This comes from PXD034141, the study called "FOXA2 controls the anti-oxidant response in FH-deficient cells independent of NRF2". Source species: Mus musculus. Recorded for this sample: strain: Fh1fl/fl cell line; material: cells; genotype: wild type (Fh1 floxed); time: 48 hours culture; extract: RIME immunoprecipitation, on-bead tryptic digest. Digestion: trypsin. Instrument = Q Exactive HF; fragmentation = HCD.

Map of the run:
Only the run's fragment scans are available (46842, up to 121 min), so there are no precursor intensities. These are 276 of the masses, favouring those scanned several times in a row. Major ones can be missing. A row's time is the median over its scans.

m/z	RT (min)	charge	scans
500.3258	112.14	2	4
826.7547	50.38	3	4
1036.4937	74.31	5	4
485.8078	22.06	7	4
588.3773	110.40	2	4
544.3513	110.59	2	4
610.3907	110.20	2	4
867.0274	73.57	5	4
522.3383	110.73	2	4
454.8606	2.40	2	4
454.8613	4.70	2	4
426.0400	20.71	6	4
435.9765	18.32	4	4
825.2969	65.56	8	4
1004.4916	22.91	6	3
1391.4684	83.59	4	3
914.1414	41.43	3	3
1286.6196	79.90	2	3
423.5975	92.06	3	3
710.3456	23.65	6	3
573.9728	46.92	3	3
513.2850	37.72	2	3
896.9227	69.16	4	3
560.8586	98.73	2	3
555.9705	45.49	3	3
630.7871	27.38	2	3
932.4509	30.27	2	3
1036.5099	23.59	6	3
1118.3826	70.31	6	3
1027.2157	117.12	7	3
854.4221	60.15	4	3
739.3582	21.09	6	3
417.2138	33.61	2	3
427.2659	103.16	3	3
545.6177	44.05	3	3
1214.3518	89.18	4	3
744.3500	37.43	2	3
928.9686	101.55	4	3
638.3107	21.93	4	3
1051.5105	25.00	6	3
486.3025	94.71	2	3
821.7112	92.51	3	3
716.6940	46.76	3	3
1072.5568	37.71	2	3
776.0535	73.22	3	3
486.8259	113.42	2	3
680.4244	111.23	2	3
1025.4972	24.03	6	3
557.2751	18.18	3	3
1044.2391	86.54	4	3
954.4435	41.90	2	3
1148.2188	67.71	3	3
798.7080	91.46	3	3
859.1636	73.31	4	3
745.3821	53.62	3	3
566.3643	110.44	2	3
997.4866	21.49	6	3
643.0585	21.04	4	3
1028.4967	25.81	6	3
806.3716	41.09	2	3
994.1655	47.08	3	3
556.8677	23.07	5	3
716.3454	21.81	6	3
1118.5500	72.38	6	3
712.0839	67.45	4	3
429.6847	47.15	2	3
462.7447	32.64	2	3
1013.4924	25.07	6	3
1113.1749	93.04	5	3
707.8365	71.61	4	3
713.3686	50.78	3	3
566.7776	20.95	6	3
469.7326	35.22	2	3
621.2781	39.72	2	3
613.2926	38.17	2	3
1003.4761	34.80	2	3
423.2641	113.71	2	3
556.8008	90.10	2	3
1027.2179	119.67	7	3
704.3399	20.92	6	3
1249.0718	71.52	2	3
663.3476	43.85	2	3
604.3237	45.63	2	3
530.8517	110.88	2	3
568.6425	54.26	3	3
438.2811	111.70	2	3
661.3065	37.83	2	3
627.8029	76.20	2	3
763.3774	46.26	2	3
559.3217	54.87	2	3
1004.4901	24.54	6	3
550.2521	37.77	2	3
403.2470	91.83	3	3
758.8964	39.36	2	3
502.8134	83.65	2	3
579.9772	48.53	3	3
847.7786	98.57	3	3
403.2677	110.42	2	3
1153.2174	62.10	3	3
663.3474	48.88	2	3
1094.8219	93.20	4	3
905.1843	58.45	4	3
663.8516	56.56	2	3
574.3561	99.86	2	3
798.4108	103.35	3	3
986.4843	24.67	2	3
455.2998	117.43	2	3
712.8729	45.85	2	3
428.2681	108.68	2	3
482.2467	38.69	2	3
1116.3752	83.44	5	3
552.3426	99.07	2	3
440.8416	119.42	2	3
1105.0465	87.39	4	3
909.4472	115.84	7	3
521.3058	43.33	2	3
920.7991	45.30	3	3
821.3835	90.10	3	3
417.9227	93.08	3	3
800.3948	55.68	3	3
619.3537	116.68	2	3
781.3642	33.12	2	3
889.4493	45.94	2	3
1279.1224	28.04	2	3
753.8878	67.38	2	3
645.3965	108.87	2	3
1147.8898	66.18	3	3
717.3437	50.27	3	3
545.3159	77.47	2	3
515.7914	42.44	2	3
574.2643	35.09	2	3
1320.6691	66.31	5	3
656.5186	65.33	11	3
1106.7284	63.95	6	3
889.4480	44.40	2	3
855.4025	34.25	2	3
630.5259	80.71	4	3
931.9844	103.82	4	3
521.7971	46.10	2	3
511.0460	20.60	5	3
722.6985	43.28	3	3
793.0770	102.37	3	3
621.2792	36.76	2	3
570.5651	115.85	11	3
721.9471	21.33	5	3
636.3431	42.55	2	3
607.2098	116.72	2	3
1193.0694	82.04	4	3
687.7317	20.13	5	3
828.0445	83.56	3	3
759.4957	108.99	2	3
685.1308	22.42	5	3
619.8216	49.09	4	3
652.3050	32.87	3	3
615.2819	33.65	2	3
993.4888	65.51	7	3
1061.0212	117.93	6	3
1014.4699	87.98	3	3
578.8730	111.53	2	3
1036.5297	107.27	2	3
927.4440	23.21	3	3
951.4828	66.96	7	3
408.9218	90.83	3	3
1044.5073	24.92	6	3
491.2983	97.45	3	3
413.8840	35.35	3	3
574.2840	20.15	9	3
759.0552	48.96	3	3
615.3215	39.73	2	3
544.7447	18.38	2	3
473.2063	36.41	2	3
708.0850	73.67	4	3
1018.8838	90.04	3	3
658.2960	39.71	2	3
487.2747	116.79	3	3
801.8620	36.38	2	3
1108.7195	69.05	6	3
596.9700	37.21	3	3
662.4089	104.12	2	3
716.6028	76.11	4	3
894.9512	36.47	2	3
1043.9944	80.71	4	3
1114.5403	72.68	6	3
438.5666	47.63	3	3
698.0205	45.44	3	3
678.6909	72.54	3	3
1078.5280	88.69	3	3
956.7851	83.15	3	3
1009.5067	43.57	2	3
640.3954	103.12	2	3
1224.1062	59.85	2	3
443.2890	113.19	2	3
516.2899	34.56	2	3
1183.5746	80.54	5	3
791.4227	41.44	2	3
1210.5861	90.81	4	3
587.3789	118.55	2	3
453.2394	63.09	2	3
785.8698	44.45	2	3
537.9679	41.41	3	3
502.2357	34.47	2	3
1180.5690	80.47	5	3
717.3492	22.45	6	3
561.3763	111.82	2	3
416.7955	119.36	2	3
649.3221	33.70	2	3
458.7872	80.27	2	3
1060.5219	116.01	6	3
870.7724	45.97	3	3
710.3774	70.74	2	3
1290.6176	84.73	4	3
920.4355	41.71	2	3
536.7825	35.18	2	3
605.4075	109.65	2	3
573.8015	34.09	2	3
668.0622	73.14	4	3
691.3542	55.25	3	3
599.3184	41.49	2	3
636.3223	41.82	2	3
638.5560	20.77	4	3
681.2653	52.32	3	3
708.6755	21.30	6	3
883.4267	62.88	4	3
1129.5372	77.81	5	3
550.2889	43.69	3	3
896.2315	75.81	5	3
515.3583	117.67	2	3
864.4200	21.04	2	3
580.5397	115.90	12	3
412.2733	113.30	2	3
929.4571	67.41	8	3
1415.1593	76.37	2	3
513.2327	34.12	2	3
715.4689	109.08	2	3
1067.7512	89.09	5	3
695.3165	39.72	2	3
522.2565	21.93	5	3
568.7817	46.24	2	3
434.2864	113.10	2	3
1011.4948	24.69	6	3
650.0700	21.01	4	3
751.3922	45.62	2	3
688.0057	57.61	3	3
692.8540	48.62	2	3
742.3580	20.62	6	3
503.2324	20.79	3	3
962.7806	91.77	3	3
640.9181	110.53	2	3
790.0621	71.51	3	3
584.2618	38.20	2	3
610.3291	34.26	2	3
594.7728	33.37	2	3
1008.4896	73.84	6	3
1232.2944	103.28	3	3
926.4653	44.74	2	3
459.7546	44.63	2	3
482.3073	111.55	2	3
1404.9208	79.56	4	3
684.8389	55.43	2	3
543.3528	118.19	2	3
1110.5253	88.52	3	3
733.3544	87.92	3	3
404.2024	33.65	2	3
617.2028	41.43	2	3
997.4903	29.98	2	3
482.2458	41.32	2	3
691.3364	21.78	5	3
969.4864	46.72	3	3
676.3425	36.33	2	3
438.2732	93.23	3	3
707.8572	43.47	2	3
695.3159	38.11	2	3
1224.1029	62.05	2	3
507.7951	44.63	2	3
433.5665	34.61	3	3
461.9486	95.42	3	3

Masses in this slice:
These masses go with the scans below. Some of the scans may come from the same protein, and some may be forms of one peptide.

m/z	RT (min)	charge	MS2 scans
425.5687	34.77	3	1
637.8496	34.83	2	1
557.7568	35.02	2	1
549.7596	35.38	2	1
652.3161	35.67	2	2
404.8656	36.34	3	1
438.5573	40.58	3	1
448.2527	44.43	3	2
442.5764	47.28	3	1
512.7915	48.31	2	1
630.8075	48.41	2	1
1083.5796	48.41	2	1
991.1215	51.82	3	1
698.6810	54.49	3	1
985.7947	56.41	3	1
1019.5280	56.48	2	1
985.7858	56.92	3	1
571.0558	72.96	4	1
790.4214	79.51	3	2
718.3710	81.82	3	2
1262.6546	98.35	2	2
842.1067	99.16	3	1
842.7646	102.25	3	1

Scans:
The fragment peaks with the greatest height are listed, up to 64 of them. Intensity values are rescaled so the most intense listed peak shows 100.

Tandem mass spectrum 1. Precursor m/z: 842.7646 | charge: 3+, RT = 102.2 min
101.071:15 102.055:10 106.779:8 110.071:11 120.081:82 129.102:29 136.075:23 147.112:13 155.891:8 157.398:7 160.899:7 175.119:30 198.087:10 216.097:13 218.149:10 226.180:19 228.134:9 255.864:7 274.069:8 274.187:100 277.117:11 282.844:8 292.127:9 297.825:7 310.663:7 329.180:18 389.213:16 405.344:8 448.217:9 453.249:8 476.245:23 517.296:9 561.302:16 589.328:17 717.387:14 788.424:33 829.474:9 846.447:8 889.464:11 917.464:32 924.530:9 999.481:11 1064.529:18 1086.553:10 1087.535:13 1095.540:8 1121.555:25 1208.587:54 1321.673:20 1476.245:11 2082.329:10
Ranked matches:
1. YGVQLSQIQ[+0.9840]SVISGFEAQLSDVR picked at isotope +1 [favoured]
2. YGVQLSQ[+0.9840]IQSVISGFEAQLSDVR picked at isotope +1 [outside chance]
Protein: Keratin, type I cytoskeletal 19 (Krt19, P19001) (or a close relative)
Fragment matches for the leading candidate: 101.071 -> Q immonium | 102.055 -> E immonium | 120.081 -> F immonium | 136.075 -> Y immonium | 175.119 -> y1+ | 198.087 -> internal SQ-H2O | 216.097 -> internal SQ | 228.134 -> internal VQ | 274.187 -> y2+ | 277.117 -> internal FE | 292.127 -> internal SGF | 329.180 -> internal QLS | 389.213 -> y3+ | 448.217 -> b4+ | 476.245 -> y4+ | 561.302 -> b5+ | 589.328 -> y5+ | 717.387 -> y6+ | 788.424 -> y7+ | 917.464 -> y8+ | 1064.529 -> y9+ | 1087.535 -> b10-H2O+ | 1121.555 -> y10+ | 1208.587 -> y11+ | 1321.673 -> y12+

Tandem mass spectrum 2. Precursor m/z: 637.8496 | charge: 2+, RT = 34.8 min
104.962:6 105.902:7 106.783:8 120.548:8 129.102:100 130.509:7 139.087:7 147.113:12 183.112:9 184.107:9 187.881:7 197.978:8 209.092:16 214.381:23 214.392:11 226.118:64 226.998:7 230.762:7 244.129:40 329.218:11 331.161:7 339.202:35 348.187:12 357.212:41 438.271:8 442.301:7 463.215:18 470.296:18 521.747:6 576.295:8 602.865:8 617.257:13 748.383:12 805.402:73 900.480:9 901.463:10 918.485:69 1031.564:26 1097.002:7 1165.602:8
Ranked matches:
1. DKILGATIDNSK [secure]
Protein: Keratin, type I cytoskeletal 19 (Krt19, P19001) (or a close relative)
Fragment matches: 129.102 -> y1-H2O+ | 147.113 -> y1+ | 226.118 -> b2-H2O+ | 244.129 -> b2+ | 329.218 -> a3+ | 331.161 -> y3-NH3+ | 339.202 -> b3-H2O+ | 348.187 -> y3+ | 357.212 -> b3+ | 442.301 -> a4+ | 463.215 -> y4+ | 470.296 -> b4+ | 576.295 -> y5+ | 748.383 -> y7+ | 805.402 -> y8+ | 900.480 -> y9-H2O+ | 901.463 -> y9-NH3+ | 918.485 -> y9+ | 1031.564 -> y10+

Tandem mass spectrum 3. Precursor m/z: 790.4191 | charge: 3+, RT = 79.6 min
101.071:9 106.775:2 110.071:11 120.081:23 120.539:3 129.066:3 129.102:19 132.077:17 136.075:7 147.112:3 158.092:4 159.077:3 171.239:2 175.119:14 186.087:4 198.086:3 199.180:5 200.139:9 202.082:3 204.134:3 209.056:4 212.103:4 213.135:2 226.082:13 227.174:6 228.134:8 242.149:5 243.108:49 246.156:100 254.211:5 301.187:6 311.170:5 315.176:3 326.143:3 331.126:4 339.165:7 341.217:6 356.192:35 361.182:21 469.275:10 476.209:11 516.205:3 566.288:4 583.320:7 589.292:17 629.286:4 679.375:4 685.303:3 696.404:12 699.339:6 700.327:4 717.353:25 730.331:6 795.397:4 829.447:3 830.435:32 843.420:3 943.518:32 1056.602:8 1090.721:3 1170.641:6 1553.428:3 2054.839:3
Ranked matches:
1. NQILNLTTDNANILLQIDN[+0.9840]AR picked at isotope +1 [favoured]
2. NQILNLTTDN[+0.9840]ANILLQIDN[+0.9840]AR [outside chance]
Deamidation and a 13C precursor both add about 1 Da.
Protein: Keratin, type I cytoskeletal 10 (KRT10, P13645, Homo sapiens) (or a close relative), a common contaminant
Fragment matches for the leading candidate: 101.071 -> Q immonium | 158.092 -> y1-NH3+ | 175.119 -> y1+ | 186.087 -> internal NA | 199.180 -> internal IL-CO | 200.139 -> internal LN-CO | 226.082 -> b2-NH3+ | 227.174 -> internal IL | 228.134 -> internal LN | 242.149 -> internal QI | 243.108 -> b2+ | 246.156 -> y2+ | 331.126 -> internal TDN | 339.165 -> b3-NH3+ | 341.217 -> internal ILN | 356.192 -> b3+ | 361.182 -> y3+ | 469.275 -> b4+ | 476.209 -> y4+ | 566.288 -> b5-NH3+ | 583.320 -> b5+ | 589.292 -> y5+ | 679.375 -> b6-NH3+ | 696.404 -> b6+ | 699.339 -> y6-H2O+ | 700.327 -> y6-NH3+ | 717.353 -> y6+ | 830.435 -> y7+ | 943.518 -> y8+ | 1056.602 -> y9+ | 1170.641 -> y10+

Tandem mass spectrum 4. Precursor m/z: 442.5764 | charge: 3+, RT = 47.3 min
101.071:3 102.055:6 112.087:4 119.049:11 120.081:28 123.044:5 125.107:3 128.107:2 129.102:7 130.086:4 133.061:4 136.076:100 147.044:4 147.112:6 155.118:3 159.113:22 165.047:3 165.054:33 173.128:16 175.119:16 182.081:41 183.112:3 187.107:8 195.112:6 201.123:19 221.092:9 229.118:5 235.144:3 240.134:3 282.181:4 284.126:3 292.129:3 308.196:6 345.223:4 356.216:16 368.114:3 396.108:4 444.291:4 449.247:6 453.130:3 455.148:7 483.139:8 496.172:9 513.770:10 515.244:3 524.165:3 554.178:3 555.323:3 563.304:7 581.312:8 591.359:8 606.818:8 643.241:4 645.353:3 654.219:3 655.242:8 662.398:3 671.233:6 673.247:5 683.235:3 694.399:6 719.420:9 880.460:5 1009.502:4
Ranked matches:
1. LSVEADIN[-17.0265]GLRR [favoured]
Protein: Keratin, type I cytoskeletal 19 (Krt19, P19001) (or a close relative), if the peptide is right
Fragment matches: 102.055 -> E immonium | 112.087 -> R-NH3 immonium | 173.128 -> a2+ | 175.119 -> y1+ | 183.112 -> b2-H2O+ | 201.123 -> b2+ | 282.181 -> b3-H2O+ | 356.216 -> y6++ | 449.247 -> y8++ | 513.770 -> y9++ | 563.304 -> y10++ | 581.312 -> y5-NH3+ | 606.818 -> y11++ | 694.399 -> y6-NH3+ | 880.460 -> y8-NH3+ | 1009.502 -> y9-NH3+

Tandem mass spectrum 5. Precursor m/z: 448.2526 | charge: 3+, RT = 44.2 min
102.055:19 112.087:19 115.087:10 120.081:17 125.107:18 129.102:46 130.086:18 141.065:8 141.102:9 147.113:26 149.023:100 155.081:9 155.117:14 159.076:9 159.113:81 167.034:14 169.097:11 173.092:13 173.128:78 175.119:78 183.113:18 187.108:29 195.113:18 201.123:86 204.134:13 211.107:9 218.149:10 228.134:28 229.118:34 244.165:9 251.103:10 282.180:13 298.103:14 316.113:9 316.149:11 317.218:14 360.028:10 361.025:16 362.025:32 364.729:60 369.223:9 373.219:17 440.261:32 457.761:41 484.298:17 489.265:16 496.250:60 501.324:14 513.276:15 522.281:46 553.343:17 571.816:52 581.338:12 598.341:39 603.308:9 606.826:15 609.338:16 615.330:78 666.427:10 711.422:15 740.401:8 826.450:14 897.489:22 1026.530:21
Ranked matches:
1. LSVEADINGLRR [secure]
Protein: Keratin, type I cytoskeletal 19 (Krt19, P19001) (or a close relative)
Fragment matches: 102.055 -> E immonium | 112.087 -> R-NH3 immonium | 159.113 -> internal SV-CO | 169.097 -> internal SV-H2O | 173.128 -> a2+ | 175.119 -> y1+ | 183.113 -> b2-H2O+ | 187.108 -> internal SV | 201.123 -> b2+ | 211.107 -> internal VE-H2O | 228.134 -> internal IN | 229.118 -> internal VE | 282.180 -> b3-H2O+ | 298.103 -> internal EAD-H2O | 316.113 -> internal EAD | 316.149 -> internal SVE | 364.729 -> y6++ | 457.761 -> y8++ | 484.298 -> y4-NH3+ | 501.324 -> y4+ | 513.276 -> y9-H2O++ | 522.281 -> y9++ | 571.816 -> y10++ | 598.341 -> y5-NH3+ | 615.330 -> y11++ | 711.422 -> y6-NH3+ | 826.450 -> y7-NH3+ | 897.489 -> y8-NH3+ | 1026.530 -> y9-NH3+

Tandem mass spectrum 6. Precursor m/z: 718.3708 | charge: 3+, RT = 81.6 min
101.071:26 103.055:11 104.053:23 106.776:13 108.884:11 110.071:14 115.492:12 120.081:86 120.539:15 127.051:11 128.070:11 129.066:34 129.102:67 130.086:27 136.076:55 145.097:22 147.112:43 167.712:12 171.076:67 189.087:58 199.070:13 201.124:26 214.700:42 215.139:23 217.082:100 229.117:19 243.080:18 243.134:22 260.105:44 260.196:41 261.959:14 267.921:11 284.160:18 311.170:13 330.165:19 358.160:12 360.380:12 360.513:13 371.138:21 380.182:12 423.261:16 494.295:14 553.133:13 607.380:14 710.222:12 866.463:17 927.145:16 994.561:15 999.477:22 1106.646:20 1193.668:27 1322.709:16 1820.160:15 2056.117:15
Ranked matches:
1. TDLEMQIESLKEELAYLK [secure]
Protein: Keratin, type I cytoskeletal 19 (Krt19, P19001) (or a close relative)
Fragment matches: 101.071 -> Q immonium | 104.053 -> M immonium | 129.102 -> y1-H2O+ | 130.086 -> y1-NH3+ | 136.076 -> Y immonium | 147.112 -> y1+ | 189.087 -> a2+ | 199.070 -> b2-H2O+ | 217.082 -> b2+ | 260.196 -> y2+ | 330.165 -> b3+ | 358.160 -> internal DLE | 423.261 -> y3+ | 494.295 -> y4+ | 607.380 -> y5+ | 1106.646 -> y9+ | 1193.668 -> y10+ | 1322.709 -> y11+

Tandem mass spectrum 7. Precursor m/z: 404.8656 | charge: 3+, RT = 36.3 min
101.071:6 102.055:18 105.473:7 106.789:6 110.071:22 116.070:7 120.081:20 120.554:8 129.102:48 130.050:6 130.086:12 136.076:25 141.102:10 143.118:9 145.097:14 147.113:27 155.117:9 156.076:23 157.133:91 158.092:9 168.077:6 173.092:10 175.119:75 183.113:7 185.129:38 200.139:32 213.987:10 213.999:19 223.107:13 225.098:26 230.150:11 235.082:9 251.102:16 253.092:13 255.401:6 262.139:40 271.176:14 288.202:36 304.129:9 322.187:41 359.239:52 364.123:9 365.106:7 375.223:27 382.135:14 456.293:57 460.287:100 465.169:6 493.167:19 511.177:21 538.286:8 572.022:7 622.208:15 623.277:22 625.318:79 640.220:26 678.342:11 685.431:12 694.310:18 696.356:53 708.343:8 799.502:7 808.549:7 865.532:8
Ranked matches:
1. N[+0.9840]HEEEITALR [secure]
Protein: Keratin, type I cytoskeletal 19 (Krt19, P19001) (or a close relative)
Fragment matches: 102.055 -> E immonium | 110.071 -> H immonium | 158.092 -> y1-NH3+ | 175.119 -> y1+ | 225.098 -> a2+ | 235.082 -> b2-H2O+ | 253.092 -> b2+ | 271.176 -> y2-NH3+ | 288.202 -> y2+ | 359.239 -> y3+ | 364.123 -> b3-H2O+ | 365.106 -> b3-NH3+ | 382.135 -> b3+ | 460.287 -> y4+ | 493.167 -> b4-H2O+ | 511.177 -> b4+ | 622.208 -> b5-H2O+ | 640.220 -> b5+

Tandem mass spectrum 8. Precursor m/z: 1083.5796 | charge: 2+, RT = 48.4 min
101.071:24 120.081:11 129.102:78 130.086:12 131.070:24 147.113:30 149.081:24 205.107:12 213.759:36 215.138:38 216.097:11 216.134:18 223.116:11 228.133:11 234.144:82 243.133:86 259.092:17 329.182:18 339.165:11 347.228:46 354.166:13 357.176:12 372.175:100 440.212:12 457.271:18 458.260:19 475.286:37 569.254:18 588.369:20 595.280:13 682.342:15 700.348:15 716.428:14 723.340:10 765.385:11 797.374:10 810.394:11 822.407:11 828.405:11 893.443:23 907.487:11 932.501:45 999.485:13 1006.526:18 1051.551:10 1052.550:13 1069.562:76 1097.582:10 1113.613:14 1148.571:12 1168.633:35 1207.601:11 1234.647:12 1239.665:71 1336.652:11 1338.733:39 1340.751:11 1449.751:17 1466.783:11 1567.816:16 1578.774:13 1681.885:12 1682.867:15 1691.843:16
Ranked matches:
1. IEELNTQVAVHSEQIQISK [probable]
Protein: Keratin, type I cytoskeletal 19 (Krt19, P19001) (or a close relative)
Fragment matches: 101.071 -> Q immonium | 129.102 -> y1-H2O+ | 130.086 -> y1-NH3+ | 147.113 -> y1+ | 215.138 -> a2+ | 216.097 -> internal NT | 216.134 -> y2-H2O+ | 228.133 -> internal LN | 234.144 -> y2+ | 243.133 -> b2+ | 259.092 -> internal EE | 329.182 -> internal LNT | 339.165 -> internal ELN-H2O | 347.228 -> y3+ | 354.166 -> b3-H2O+ | 357.176 -> internal ELN | 372.175 -> b3+ | 457.271 -> y4-H2O+ | 458.260 -> y4-NH3+ | 475.286 -> y4+ | 588.369 -> y5+ | 682.342 -> b6-H2O+ | 700.348 -> b6+ | 716.428 -> y6+ | 810.394 -> b7-H2O+ | 828.405 -> b7+ | 932.501 -> y8+ | 1051.551 -> y9-H2O+ | 1052.550 -> y9-H2O+ M+1 | 1069.562 -> y9+ | 1097.582 -> b10+ | 1168.633 -> y10+ | 1234.647 -> b11+ | 1239.665 -> y11+ | 1338.733 -> y12+ | 1466.783 -> y13+ | 1578.774 -> b14+ | 1681.885 -> y15+ | 1691.843 -> b15+

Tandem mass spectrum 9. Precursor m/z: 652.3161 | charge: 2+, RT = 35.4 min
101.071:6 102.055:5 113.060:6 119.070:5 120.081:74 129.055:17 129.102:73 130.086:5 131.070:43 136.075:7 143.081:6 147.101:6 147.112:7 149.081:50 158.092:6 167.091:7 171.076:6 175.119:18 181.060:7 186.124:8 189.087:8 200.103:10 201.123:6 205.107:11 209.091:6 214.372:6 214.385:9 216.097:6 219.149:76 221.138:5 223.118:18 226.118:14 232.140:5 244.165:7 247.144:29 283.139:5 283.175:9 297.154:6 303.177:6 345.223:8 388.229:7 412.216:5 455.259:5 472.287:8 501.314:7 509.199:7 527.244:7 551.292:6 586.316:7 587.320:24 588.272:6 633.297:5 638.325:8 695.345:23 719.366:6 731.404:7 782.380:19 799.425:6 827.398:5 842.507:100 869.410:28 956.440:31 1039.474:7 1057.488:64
Ranked matches:
1. FVTSSSGSYGGVR [secure]
Protein: Keratin, type I cytoskeletal 19 (Krt19, P19001) (or a close relative)
Fragment matches: 120.081 -> F immonium | 136.075 -> Y immonium | 158.092 -> y1-NH3+ | 171.076 -> internal TS-H2O | 175.119 -> y1+ | 189.087 -> internal TS | 201.123 -> internal VT | 219.149 -> a2+ | 247.144 -> b2+ | 388.229 -> y4+ | 551.292 -> y5+ | 638.325 -> y6+ | 695.345 -> y7+ | 782.380 -> y8+ | 869.410 -> y9+ | 956.440 -> y10+ | 1039.474 -> y11-H2O+ | 1057.488 -> y11+

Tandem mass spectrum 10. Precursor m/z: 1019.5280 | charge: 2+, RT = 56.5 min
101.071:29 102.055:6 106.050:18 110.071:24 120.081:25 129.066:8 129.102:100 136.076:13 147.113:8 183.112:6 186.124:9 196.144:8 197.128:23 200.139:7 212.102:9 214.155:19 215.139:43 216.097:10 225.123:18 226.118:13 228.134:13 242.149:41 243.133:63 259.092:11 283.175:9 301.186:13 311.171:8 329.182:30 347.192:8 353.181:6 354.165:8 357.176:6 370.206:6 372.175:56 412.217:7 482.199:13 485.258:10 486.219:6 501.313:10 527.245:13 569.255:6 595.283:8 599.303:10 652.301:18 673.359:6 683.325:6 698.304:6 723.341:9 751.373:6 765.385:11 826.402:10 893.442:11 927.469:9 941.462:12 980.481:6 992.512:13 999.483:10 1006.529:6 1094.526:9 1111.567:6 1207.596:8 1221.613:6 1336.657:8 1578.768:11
Relative to scan 8, this peptide measures about 128.10 Da lighter. The peaks in common include scan 8's b2+, b3+ and b14+. Moved by the same mass: that scan's y4+ to 347.192 (y3+ here), y9+ to 941.462 (y8+ here), y11+ to 1111.567 (y10+ here).
Ranked matches:
1. IEELNTQVAVHSEQIQIS [secure]
Protein: Keratin, type I cytoskeletal 19 (Krt19, P19001) (or a close relative)
Fragment matches: 101.071 -> Q immonium | 102.055 -> E immonium | 106.050 -> y1+ | 110.071 -> H immonium | 215.139 -> a2+ | 225.123 -> b2-H2O+ | 243.133 -> b2+ | 329.182 -> y3-H2O+ | 347.192 -> y3+ | 354.165 -> b3-H2O+ | 357.176 -> internal ELN | 370.206 -> internal QIQ | 372.175 -> b3+ | 482.199 -> internal HSEQ | 485.258 -> b4+ | 486.219 -> internal EELN | 599.303 -> b5+ | 683.325 -> b6-NH3+ | 927.469 -> b8+ | 941.462 -> y8+ | 1094.526 -> y10-NH3+ | 1111.567 -> y10+ | 1578.768 -> b14+

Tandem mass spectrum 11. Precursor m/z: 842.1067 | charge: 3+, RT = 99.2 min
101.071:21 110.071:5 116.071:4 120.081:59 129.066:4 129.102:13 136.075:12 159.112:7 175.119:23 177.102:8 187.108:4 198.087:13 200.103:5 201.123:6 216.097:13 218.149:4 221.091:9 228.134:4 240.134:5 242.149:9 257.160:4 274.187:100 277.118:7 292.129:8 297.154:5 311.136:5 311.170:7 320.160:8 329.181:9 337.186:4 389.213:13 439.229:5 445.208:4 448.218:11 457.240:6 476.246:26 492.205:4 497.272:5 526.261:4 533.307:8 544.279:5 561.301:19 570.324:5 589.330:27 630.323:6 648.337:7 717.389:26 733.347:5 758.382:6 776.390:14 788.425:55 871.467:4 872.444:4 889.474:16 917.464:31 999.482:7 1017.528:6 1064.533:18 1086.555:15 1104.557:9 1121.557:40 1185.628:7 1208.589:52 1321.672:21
Ranked matches:
1. YGVQLSQIQSVISGFEAQLSDVR [secure]
Protein: Keratin, type I cytoskeletal 19 (Krt19, P19001) (or a close relative)
Fragment matches: 101.071 -> Q immonium | 120.081 -> F immonium | 136.075 -> Y immonium | 159.112 -> internal SV-CO | 175.119 -> y1+ | 187.108 -> internal SV | 198.087 -> internal SQ-H2O | 200.103 -> internal AQ | 201.123 -> internal LS | 216.097 -> internal SQ | 221.091 -> b2+ | 228.134 -> internal VQ | 242.149 -> internal QL | 257.160 -> y2-NH3+ | 274.187 -> y2+ | 277.118 -> internal FE | 292.129 -> internal SGF | 311.170 -> internal QLS-H2O | 320.160 -> b3+ | 329.181 -> internal QLS | 389.213 -> y3+ | 448.218 -> b4+ | 457.240 -> internal QLSQ | 476.246 -> y4+ | 533.307 -> a5+ | 544.279 -> b5-NH3+ | 561.301 -> b5+ | 589.330 -> y5+ | 630.323 -> b6-H2O+ | 648.337 -> b6+ | 717.389 -> y6+ | 758.382 -> b7-H2O+ | 776.390 -> b7+ | 788.425 -> y7+ | 871.467 -> b8-H2O+ | 872.444 -> b8-NH3+ | 889.474 -> b8+ | 917.464 -> y8+ | 1017.528 -> b9+ | 1064.533 -> y9+ | 1086.555 -> b10-H2O+ | 1104.557 -> b10+ | 1121.557 -> y10+ | 1185.628 -> b11-H2O+ | 1208.589 -> y11+ | 1321.672 -> y12+

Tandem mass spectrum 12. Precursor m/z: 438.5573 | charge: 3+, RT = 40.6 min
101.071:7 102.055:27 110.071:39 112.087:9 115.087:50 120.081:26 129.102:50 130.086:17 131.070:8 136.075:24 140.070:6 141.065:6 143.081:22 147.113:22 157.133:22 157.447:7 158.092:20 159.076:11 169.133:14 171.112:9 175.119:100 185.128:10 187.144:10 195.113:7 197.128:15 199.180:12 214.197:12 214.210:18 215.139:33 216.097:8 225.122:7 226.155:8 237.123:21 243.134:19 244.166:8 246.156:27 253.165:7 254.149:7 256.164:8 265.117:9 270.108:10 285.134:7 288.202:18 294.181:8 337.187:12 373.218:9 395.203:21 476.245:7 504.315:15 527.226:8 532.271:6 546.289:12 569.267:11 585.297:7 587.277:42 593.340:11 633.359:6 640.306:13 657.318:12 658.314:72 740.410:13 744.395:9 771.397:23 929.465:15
Ranked matches:
1. AALEGTLAE[-18.0106]TEAR [favoured]
2. AALEGTLAET[-18.0106]EAR [outside chance]
The peaks do not settle the modification site.
Protein: Keratin, type I cytoskeletal 19 (Krt19, P19001) (or a close relative)
Fragment matches for the leading candidate: 102.055 -> E immonium | 112.087 -> R-NH3 immonium | 115.087 -> a2+ | 143.081 -> b2+ | 158.092 -> y1-NH3+ | 175.119 -> y1+ | 246.156 -> y2+ | 256.164 -> b3+ | 285.134 -> y5-H2O++ | 476.245 -> y4+ | 569.267 -> y5-H2O+ | 587.277 -> y5+ | 640.306 -> y6-H2O+ | 658.314 -> y6+ | 771.397 -> y7+ | 929.465 -> y9+

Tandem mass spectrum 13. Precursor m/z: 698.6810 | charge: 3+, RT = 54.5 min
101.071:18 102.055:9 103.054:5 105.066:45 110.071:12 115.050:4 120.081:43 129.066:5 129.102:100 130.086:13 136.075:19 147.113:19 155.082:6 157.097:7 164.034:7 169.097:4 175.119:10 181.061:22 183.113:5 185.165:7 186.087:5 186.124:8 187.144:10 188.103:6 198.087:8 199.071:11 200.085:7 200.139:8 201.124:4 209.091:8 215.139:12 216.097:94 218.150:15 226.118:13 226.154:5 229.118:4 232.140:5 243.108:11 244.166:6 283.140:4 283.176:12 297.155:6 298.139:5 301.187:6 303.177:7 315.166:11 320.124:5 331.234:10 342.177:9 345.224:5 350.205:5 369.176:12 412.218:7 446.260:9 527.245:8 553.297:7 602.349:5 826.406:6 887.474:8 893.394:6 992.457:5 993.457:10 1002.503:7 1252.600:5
Ranked matches:
1. SQVGGQVSVEVDSTPGVDLAK, carrying a sodium ion in place of a proton (+21.982 Da) at an undetermined site [probable]
Protein: Keratin, type I cytoskeletal 19 (Krt19, P19001) (or a close relative)
Fragment matches: 101.071 -> Q immonium | 129.102 -> y1-H2O+ | 130.086 -> y1-NH3+ | 147.113 -> y1+ | 188.103 -> a2+ | 198.087 -> b2-H2O+ | 199.071 -> b2-NH3+ | 200.139 -> y2-H2O+ | 201.124 -> y2-NH3+ | 216.097 -> b2+ | 218.150 -> y2+ | 243.108 -> internal GGQ | 297.155 -> b3-H2O+ | 298.139 -> b3-NH3+ | 315.166 -> b3+ | 331.234 -> y3+ | 342.177 -> internal QVGG | 350.205 -> y7++ | 369.176 -> internal PGVD | 446.260 -> y4+ | 553.297 -> internal PGVDLA | 602.349 -> y6+ | 887.474 -> y9+ | 993.457 -> b10+ | 1002.503 -> y10+ | 1252.600 -> y12+

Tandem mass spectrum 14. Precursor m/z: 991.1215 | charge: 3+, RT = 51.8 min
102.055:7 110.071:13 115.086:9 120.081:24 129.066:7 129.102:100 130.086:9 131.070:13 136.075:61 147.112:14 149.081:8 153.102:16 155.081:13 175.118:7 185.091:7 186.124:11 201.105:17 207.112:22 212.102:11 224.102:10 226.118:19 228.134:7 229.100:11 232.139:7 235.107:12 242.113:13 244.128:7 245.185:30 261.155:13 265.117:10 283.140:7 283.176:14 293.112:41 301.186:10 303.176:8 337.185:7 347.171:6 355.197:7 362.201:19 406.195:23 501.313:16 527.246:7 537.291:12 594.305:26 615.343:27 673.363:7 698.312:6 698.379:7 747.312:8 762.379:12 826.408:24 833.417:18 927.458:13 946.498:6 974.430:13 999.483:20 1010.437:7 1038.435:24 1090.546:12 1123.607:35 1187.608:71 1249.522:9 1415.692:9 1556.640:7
Ranked matches:
1. AYEQVM[+15.9949]HYPGGYGSPMPGSLAM[+15.9949]GPVTNK [probable]
Protein: Forkhead box A2 (Foxa2, G5E8P5)
Fragment matches: 102.055 -> E immonium | 110.071 -> H immonium | 129.102 -> y1-H2O+ | 130.086 -> y1-NH3+ | 136.075 -> Y immonium | 147.112 -> y1+ | 207.112 -> a2+ | 212.102 -> internal PGG | 224.102 -> internal GSP-H2O | 235.107 -> b2+ | 242.113 -> internal GSP | 244.128 -> y2-NH3+ | 261.155 -> y2+ | 355.197 -> internal PGSL | 362.201 -> y3+ | 594.305 -> y12++ | 615.343 -> y6+ | 698.379 -> y7-CH4SO+ | 762.379 -> y7+ | 833.417 -> y8+ | 946.498 -> y9+ | 974.430 -> b8-CH4SO+ | 1010.437 -> a8+ | 1038.435 -> b8+ | 1090.546 -> y11+ | 1123.607 -> y12-CH4SO+ | 1187.608 -> y12+ | 1249.522 -> b11+ | 1415.692 -> y14+ | 1556.640 -> b14+

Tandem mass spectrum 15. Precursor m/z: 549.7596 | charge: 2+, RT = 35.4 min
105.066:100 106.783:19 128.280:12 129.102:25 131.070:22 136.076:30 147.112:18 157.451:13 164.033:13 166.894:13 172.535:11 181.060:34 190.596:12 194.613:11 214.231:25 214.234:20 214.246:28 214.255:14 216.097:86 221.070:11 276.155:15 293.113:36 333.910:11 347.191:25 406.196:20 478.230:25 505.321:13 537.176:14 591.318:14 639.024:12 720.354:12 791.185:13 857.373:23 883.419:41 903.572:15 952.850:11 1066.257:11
Ranked matches:
1. SQYEIMAEK [secure]
Protein: Keratin, type I cytoskeletal 19 (Krt19, P19001) (or a close relative)
Fragment matches: 129.102 -> y1-H2O+ | 136.076 -> Y immonium | 147.112 -> y1+ | 216.097 -> b2+ | 276.155 -> y2+ | 347.191 -> y3+ | 406.196 -> internal YEI | 478.230 -> y4+ | 591.318 -> y5+ | 720.354 -> y6+ | 883.419 -> y7+

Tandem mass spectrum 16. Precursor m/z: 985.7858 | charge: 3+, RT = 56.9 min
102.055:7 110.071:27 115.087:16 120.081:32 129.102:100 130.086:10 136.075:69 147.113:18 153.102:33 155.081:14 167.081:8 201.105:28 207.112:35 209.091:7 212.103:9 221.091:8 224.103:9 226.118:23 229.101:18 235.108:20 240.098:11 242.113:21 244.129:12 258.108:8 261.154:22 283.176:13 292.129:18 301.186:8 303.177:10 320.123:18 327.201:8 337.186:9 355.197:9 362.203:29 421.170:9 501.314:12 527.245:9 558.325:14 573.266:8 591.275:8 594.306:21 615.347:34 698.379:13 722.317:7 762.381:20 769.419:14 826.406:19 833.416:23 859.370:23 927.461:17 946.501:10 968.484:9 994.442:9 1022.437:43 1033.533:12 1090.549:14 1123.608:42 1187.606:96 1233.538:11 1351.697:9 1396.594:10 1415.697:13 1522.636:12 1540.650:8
Compared with scan 14, this peptide measures about 16.01 Da lighter. The peaks in common include that scan's y6+, y7+, y8+, y9+, y11+, y12+, y12++ and y14+. Moved by the same mass: scan 14's b8+ to 1022.437, b11+ to 1233.538, b14+ to 1540.650.
Ranked matches:
1. AYEQVMHYPGGYGSPMPGSLAM[+15.9949]GPVTNK [secure]
Protein: Forkhead box A2 (Foxa2, G5E8P5)
Fragment matches: 102.055 -> E immonium | 110.071 -> H immonium | 129.102 -> y1-H2O+ | 130.086 -> y1-NH3+ | 136.075 -> Y immonium | 147.113 -> y1+ | 155.081 -> internal PG | 201.105 -> internal PM-CO | 207.112 -> a2+ | 212.103 -> internal PGG | 221.091 -> internal GY | 224.103 -> internal GSP-H2O | 229.101 -> internal PM | 235.108 -> b2+ | 240.098 -> internal EQ-H2O | 242.113 -> internal GSP | 244.129 -> y2-NH3+ | 258.108 -> internal EQ | 261.154 -> y2+ | 355.197 -> internal PGSL | 362.203 -> y3+ | 421.170 -> internal YEQ | 558.325 -> y5+ | 573.266 -> b5-H2O+ | 591.275 -> b5+ | 594.306 -> y12++ | 615.347 -> y6+ | 698.379 -> y7-CH4SO+ | 722.317 -> b6+ | 762.381 -> y7+ | 769.419 -> y8-CH4SO+ | 833.416 -> y8+ | 859.370 -> b7+ | 946.501 -> y9+ | 994.442 -> a8+ | 1022.437 -> b8+ | 1033.533 -> y10+ | 1090.549 -> y11+ | 1123.608 -> y12-CH4SO+ | 1187.606 -> y12+ | 1233.538 -> b11+ | 1351.697 -> y14-CH4SO+ | 1396.594 -> b12+ | 1415.697 -> y14+ | 1522.636 -> b14-H2O+ | 1540.650 -> b14+

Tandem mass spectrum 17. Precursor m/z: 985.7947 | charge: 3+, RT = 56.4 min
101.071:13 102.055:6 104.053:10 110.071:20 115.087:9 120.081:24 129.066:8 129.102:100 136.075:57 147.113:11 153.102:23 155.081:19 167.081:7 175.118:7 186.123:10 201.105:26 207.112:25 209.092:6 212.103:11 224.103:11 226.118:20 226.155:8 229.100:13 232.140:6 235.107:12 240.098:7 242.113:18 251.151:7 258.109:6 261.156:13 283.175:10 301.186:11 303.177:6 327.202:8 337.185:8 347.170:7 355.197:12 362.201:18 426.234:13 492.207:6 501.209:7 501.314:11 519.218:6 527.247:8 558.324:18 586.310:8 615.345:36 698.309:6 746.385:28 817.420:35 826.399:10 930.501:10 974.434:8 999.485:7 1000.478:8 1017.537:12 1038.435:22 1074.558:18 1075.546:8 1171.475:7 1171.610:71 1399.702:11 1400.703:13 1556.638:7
The same precursor as scan 16. A modification may sit on another residue here, which would move the fragments between the two sites. Shared peaks include that scan's b2+, y1+, y2+, y3+, y5+ and y6+.
Ranked matches:
1. AYEQVM[+15.9949]HYPGGYGSPMPGSLAMGPVTNK [probable]
Protein: Forkhead box A2 (Foxa2, G5E8P5)
Fragment matches: 101.071 -> Q immonium | 102.055 -> E immonium | 104.053 -> M immonium | 110.071 -> H immonium | 129.102 -> y1-H2O+ | 136.075 -> Y immonium | 147.113 -> y1+ | 155.081 -> internal PG | 201.105 -> internal PM-CO | 207.112 -> a2+ | 212.103 -> internal PGG | 224.103 -> internal GSP-H2O | 229.100 -> internal PM | 235.107 -> b2+ | 240.098 -> internal EQ-H2O | 242.113 -> internal GSP | 258.109 -> internal EQ | 261.156 -> y2+ | 355.197 -> internal PGSL | 362.201 -> y3+ | 426.234 -> internal PGSLA | 492.207 -> b4+ | 519.218 -> internal PGGYGS | 558.324 -> y5+ | 586.310 -> y12++ | 615.345 -> y6+ | 746.385 -> y7+ | 817.420 -> y8+ | 930.501 -> y9+ | 974.434 -> b8-CH4SO+ | 1017.537 -> y10+ | 1038.435 -> b8+ | 1074.558 -> y11+ | 1171.610 -> y12+ | 1399.702 -> y14+ | 1400.703 -> y14+ M+1 | 1556.638 -> b14+

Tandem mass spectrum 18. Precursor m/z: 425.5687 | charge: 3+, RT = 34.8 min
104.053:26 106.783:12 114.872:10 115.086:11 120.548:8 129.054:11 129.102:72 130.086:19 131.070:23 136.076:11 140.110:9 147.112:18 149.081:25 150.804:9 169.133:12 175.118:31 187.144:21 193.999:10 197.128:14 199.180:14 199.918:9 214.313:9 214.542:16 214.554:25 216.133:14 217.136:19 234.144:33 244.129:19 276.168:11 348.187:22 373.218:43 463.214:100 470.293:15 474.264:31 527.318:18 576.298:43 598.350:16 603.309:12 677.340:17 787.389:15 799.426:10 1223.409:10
The same neutral mass as scan 2, at another charge and at about the same time. Recurring here: that scan's b2+, b4+, y1+, y3+, y4+ and y5+.
Ranked matches:
1. DKILGATIDNSK [secure]
Protein: Keratin, type I cytoskeletal 19 (Krt19, P19001) (or a close relative)
Fragment matches: 129.102 -> y1-H2O+ | 130.086 -> y1-NH3+ | 147.112 -> y1+ | 216.133 -> a2+ | 234.144 -> y2+ | 244.129 -> b2+ | 348.187 -> y3+ | 463.214 -> y4+ | 470.293 -> b4+ | 527.318 -> b5+ | 576.298 -> y5+ | 598.350 -> b6+ | 677.340 -> y6+ | 787.389 -> y8-H2O+

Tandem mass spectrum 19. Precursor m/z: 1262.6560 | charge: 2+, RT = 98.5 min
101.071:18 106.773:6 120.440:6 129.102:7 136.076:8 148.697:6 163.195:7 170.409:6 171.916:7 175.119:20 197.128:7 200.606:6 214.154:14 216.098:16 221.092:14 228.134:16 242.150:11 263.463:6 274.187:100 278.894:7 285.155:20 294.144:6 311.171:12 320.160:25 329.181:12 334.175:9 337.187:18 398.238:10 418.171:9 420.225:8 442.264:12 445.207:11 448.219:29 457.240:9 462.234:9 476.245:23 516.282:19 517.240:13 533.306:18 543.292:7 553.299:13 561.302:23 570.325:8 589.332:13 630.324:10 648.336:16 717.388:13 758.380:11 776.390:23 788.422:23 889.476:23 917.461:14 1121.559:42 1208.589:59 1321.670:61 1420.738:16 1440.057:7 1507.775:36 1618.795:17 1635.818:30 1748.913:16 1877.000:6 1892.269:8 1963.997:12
Same neutral mass as scan 11, in a different charge state. Recurring here: scan 11's y4+, y5+, y6+, y7+, y8+, y10+, y11+ and y12+.
Ranked matches:
1. YGVQLSQIQSVISGFEAQLSDVR [secure]
Protein: Keratin, type I cytoskeletal 19 (Krt19, P19001) (or a close relative)
Fragment matches: 101.071 -> Q immonium | 136.076 -> Y immonium | 175.119 -> y1+ | 214.154 -> internal QL-CO | 216.098 -> internal SQ | 221.092 -> b2+ | 228.134 -> internal VQ | 242.150 -> internal QL | 274.187 -> y2+ | 285.155 -> internal GVQ | 311.171 -> internal QLS-H2O | 320.160 -> b3+ | 329.181 -> internal QLS | 398.238 -> internal GVQL | 420.225 -> a4+ | 442.264 -> internal LSQI | 448.219 -> b4+ | 457.240 -> internal QLSQ | 476.245 -> y4+ | 533.306 -> a5+ | 543.292 -> b5-H2O+ | 561.302 -> b5+ | 589.332 -> y5+ | 630.324 -> b6-H2O+ | 648.336 -> b6+ | 717.388 -> y6+ | 758.380 -> b7-H2O+ | 776.390 -> b7+ | 788.422 -> y7+ | 889.476 -> b8+ | 917.461 -> y8+ | 1121.559 -> y10+ | 1208.589 -> y11+ | 1321.670 -> y12+ | 1420.738 -> y13+ | 1507.775 -> y14+ | 1618.795 -> y15-NH3+ | 1635.818 -> y15+ | 1748.913 -> y16+ | 1963.997 -> y18+

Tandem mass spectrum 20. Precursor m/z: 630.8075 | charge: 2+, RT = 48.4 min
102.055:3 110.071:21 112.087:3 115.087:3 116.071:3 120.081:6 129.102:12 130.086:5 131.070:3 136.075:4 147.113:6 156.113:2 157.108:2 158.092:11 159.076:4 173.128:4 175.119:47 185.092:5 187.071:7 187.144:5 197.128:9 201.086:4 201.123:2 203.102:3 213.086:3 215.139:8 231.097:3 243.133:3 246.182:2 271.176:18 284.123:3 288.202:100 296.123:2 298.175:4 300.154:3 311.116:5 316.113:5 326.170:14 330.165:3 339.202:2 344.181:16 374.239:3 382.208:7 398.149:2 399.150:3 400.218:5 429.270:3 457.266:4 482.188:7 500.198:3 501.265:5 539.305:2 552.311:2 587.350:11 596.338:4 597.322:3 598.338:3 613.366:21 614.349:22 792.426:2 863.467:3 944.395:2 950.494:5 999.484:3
Ranked matches:
1. [+42.0106]-MHSASSMLGAVK [probable]
Protein: Forkhead box A2 (Foxa2, G5E8P5)
Fragment matches: 110.071 -> H immonium | 129.102 -> y1-H2O+ | 130.086 -> y1-NH3+ | 147.113 -> y1+ | 246.182 -> y2+ | 311.116 -> b2+ | 374.239 -> y4+ | 398.149 -> b3+ | 792.426 -> y8+ | 863.467 -> y9+ | 944.395 -> b9+ | 950.494 -> y10+

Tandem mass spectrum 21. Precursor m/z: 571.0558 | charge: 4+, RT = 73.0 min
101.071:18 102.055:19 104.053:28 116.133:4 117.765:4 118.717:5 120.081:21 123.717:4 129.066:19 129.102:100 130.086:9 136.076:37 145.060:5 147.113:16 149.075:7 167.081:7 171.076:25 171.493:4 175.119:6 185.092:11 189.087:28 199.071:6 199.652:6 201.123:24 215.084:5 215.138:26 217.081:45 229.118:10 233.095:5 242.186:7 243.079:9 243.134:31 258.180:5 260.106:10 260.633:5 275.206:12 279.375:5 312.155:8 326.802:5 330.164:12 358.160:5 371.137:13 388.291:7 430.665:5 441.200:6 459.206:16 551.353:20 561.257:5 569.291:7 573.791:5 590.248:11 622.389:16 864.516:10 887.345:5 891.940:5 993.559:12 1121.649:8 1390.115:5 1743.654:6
Compared with scan 6, the neutral mass is about 128.10 Da heavier. The peaks in common include that scan's b2+, b3+ and y1+. Moved by the same mass: scan 6's y2+ to 388.291 (y3+ here), y3+ to 551.353 (y4+ here), y4+ to 622.389 (y5+ here).
Ranked matches:
1. TDLEMQIESLKEELAYLKK [secure]
Protein: Keratin, type I cytoskeletal 19 (Krt19, P19001) (or a close relative)
Fragment matches: 101.071 -> Q immonium | 102.055 -> E immonium | 104.053 -> M immonium | 129.102 -> y1-H2O+ | 130.086 -> y1-NH3+ | 136.076 -> Y immonium | 147.113 -> y1+ | 189.087 -> a2+ | 199.071 -> b2-H2O+ | 201.123 -> internal SL | 215.138 -> internal LE-CO | 217.081 -> b2+ | 229.118 -> internal DL | 242.186 -> internal LK | 243.134 -> internal LE | 258.180 -> y2-NH3+ | 260.106 -> internal MQ | 275.206 -> y2+ | 312.155 -> b3-H2O+ | 330.164 -> b3+ | 358.160 -> internal DLE | 388.291 -> y3+ | 441.200 -> b4-H2O+ | 459.206 -> b4+ | 551.353 -> y4+ | 590.248 -> b5+ | 622.389 -> y5+ | 864.516 -> y7+ | 993.559 -> y8+ | 1121.649 -> y9+

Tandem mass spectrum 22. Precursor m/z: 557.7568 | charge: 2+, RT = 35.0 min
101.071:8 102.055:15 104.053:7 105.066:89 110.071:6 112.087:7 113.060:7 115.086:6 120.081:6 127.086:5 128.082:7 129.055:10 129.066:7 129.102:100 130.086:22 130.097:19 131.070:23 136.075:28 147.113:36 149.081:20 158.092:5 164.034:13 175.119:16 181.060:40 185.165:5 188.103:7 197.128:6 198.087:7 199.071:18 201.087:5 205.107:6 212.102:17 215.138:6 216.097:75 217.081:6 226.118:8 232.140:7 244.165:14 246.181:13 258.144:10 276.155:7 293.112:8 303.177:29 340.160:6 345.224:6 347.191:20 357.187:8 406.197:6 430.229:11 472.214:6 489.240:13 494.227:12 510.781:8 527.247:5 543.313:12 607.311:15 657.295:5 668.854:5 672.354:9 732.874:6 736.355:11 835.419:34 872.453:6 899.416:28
Compared with scan 15, the neutral mass is about 15.99 Da heavier. Shared peaks include that scan's b2+, y1+, y2+ and y3+. Shifted by that mass: that scan's y4+ to 494.227, y5+ to 607.311, y6+ to 736.355, y7+ to 899.416.
Ranked matches:
1. SQYEIM[+15.9949]AEK [secure]
Protein: Keratin, type I cytoskeletal 19 (Krt19, P19001) (or a close relative)
Fragment matches: 101.071 -> Q immonium | 102.055 -> E immonium | 104.053 -> M immonium | 129.102 -> y1-H2O+ | 130.086 -> y1-NH3+ | 136.075 -> Y immonium | 147.113 -> y1+ | 188.103 -> a2+ | 198.087 -> b2-H2O+ | 199.071 -> b2-NH3+ | 216.097 -> b2+ | 258.144 -> y2-H2O+ | 276.155 -> y2+ | 347.191 -> y3+ | 406.197 -> internal YEI | 430.229 -> y4-CH4SO+ | 494.227 -> y4+ | 543.313 -> y5-CH4SO+ | 607.311 -> y5+ | 672.354 -> y6-CH4SO+ | 736.355 -> y6+ | 835.419 -> y7-CH4SO+ | 899.416 -> y7+

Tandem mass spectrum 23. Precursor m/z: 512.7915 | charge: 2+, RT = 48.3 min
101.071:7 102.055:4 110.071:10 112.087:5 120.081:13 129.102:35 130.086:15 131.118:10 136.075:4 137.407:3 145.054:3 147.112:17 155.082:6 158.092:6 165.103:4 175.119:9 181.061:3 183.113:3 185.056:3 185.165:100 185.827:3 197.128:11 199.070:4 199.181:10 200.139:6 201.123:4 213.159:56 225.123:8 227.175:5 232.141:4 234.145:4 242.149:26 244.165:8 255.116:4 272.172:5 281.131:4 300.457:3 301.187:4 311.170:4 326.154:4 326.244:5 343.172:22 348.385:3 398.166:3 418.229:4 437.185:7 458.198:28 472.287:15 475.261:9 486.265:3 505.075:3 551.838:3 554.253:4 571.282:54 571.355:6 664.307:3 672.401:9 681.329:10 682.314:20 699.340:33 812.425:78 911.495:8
Ranked matches:
1. IVLQIDN[-17.0265]AR [favoured]
Protein: Keratin, type I cytoskeletal 19 (Krt19, P19001) (or a close relative), if the peptide is right
Fragment matches: 101.071 -> Q immonium | 112.087 -> R-NH3 immonium | 158.092 -> y1-NH3+ | 175.119 -> y1+ | 185.165 -> a2+ | 213.159 -> b2+ | 242.149 -> internal LQ | 326.244 -> b3+ | 343.172 -> y3+ | 458.198 -> y4+ | 554.253 -> y5-NH3+ | 571.282 -> y5+ | 681.329 -> y6-H2O+ | 682.314 -> y6-NH3+ | 699.340 -> y6+ | 812.425 -> y7+ | 911.495 -> y8+

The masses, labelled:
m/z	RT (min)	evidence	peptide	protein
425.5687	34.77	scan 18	DKILGATIDNSK	Krt19 (or a close relative)
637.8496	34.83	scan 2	DKILGATIDNSK	Krt19 (or a close relative)
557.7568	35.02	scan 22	SQYEIM[+15.9949]AEK	Krt19 (or a close relative)
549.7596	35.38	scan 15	SQYEIMAEK	Krt19 (or a close relative)
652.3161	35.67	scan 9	FVTSSSGSYGGVR	Krt19 (or a close relative)
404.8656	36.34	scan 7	N[+0.9840]HEEEITALR	Krt19 (or a close relative)
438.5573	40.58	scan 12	AALEGTLAE[-18.0106]TEAR (site uncertain)	Krt19 (or a close relative)
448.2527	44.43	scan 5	LSVEADINGLRR	Krt19 (or a close relative)
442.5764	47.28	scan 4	LSVEADIN[-17.0265]GLRR (uncertain)	Krt19 (or a close relative), if the peptide is right
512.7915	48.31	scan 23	IVLQIDN[-17.0265]AR (uncertain)	Krt19 (or a close relative), if the peptide is right
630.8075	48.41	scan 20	[+42.0106]-MHSASSMLGAVK	Foxa2
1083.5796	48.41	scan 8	IEELNTQVAVHSEQIQISK	Krt19 (or a close relative)
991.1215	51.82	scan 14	AYEQVM[+15.9949]HYPGGYGSPMPGSLAM[+15.9949]GPVTNK	Foxa2
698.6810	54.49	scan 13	SQVGGQVSVEVDSTPGVDLAK with a sodium ion in place of a proton (+21.982 Da); the site is not settled	Krt19 (or a close relative)
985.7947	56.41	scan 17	AYEQVM[+15.9949]HYPGGYGSPMPGSLAMGPVTNK	Foxa2
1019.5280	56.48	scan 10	IEELNTQVAVHSEQIQIS	Krt19 (or a close relative)
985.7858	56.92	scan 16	AYEQVMHYPGGYGSPMPGSLAM[+15.9949]GPVTNK	Foxa2
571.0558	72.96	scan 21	TDLEMQIESLKEELAYLKK	Krt19 (or a close relative)
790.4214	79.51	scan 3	NQILNLTTDNANILLQIDN[+0.9840]AR picked at isotope +1 (uncertain)	KRT10 of Homo sapiens (or a close relative), a contaminant
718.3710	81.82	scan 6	TDLEMQIESLKEELAYLK	Krt19 (or a close relative)
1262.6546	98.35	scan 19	YGVQLSQIQSVISGFEAQLSDVR	Krt19 (or a close relative)
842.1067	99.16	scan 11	YGVQLSQIQSVISGFEAQLSDVR	Krt19 (or a close relative)
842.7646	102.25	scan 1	YGVQLSQIQ[+0.9840]SVISGFEAQLSDVR picked at isotope +1 (uncertain)	Krt19 (or a close relative)

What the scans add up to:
- Scans 1, 2, 5, 6, 7, 8, 9, 10, 11, 12, 13, 15, 18, 19, 21 and 22: 12 peptides of Keratin, type I cytoskeletal 19 (Krt19, P19001). These scans cover residues 52-64, 142-153, 180-191, 201-250, 257-265, 278-296 and 321-356 of its 403 residues. Scans 4 and 23 may belong here too.
- Scans 14, 16, 17 and 20: 2 peptides of Forkhead box A2 (Foxa2, G5E8P5). These scans cover residues 1-12 and 411-438 of its 465 residues.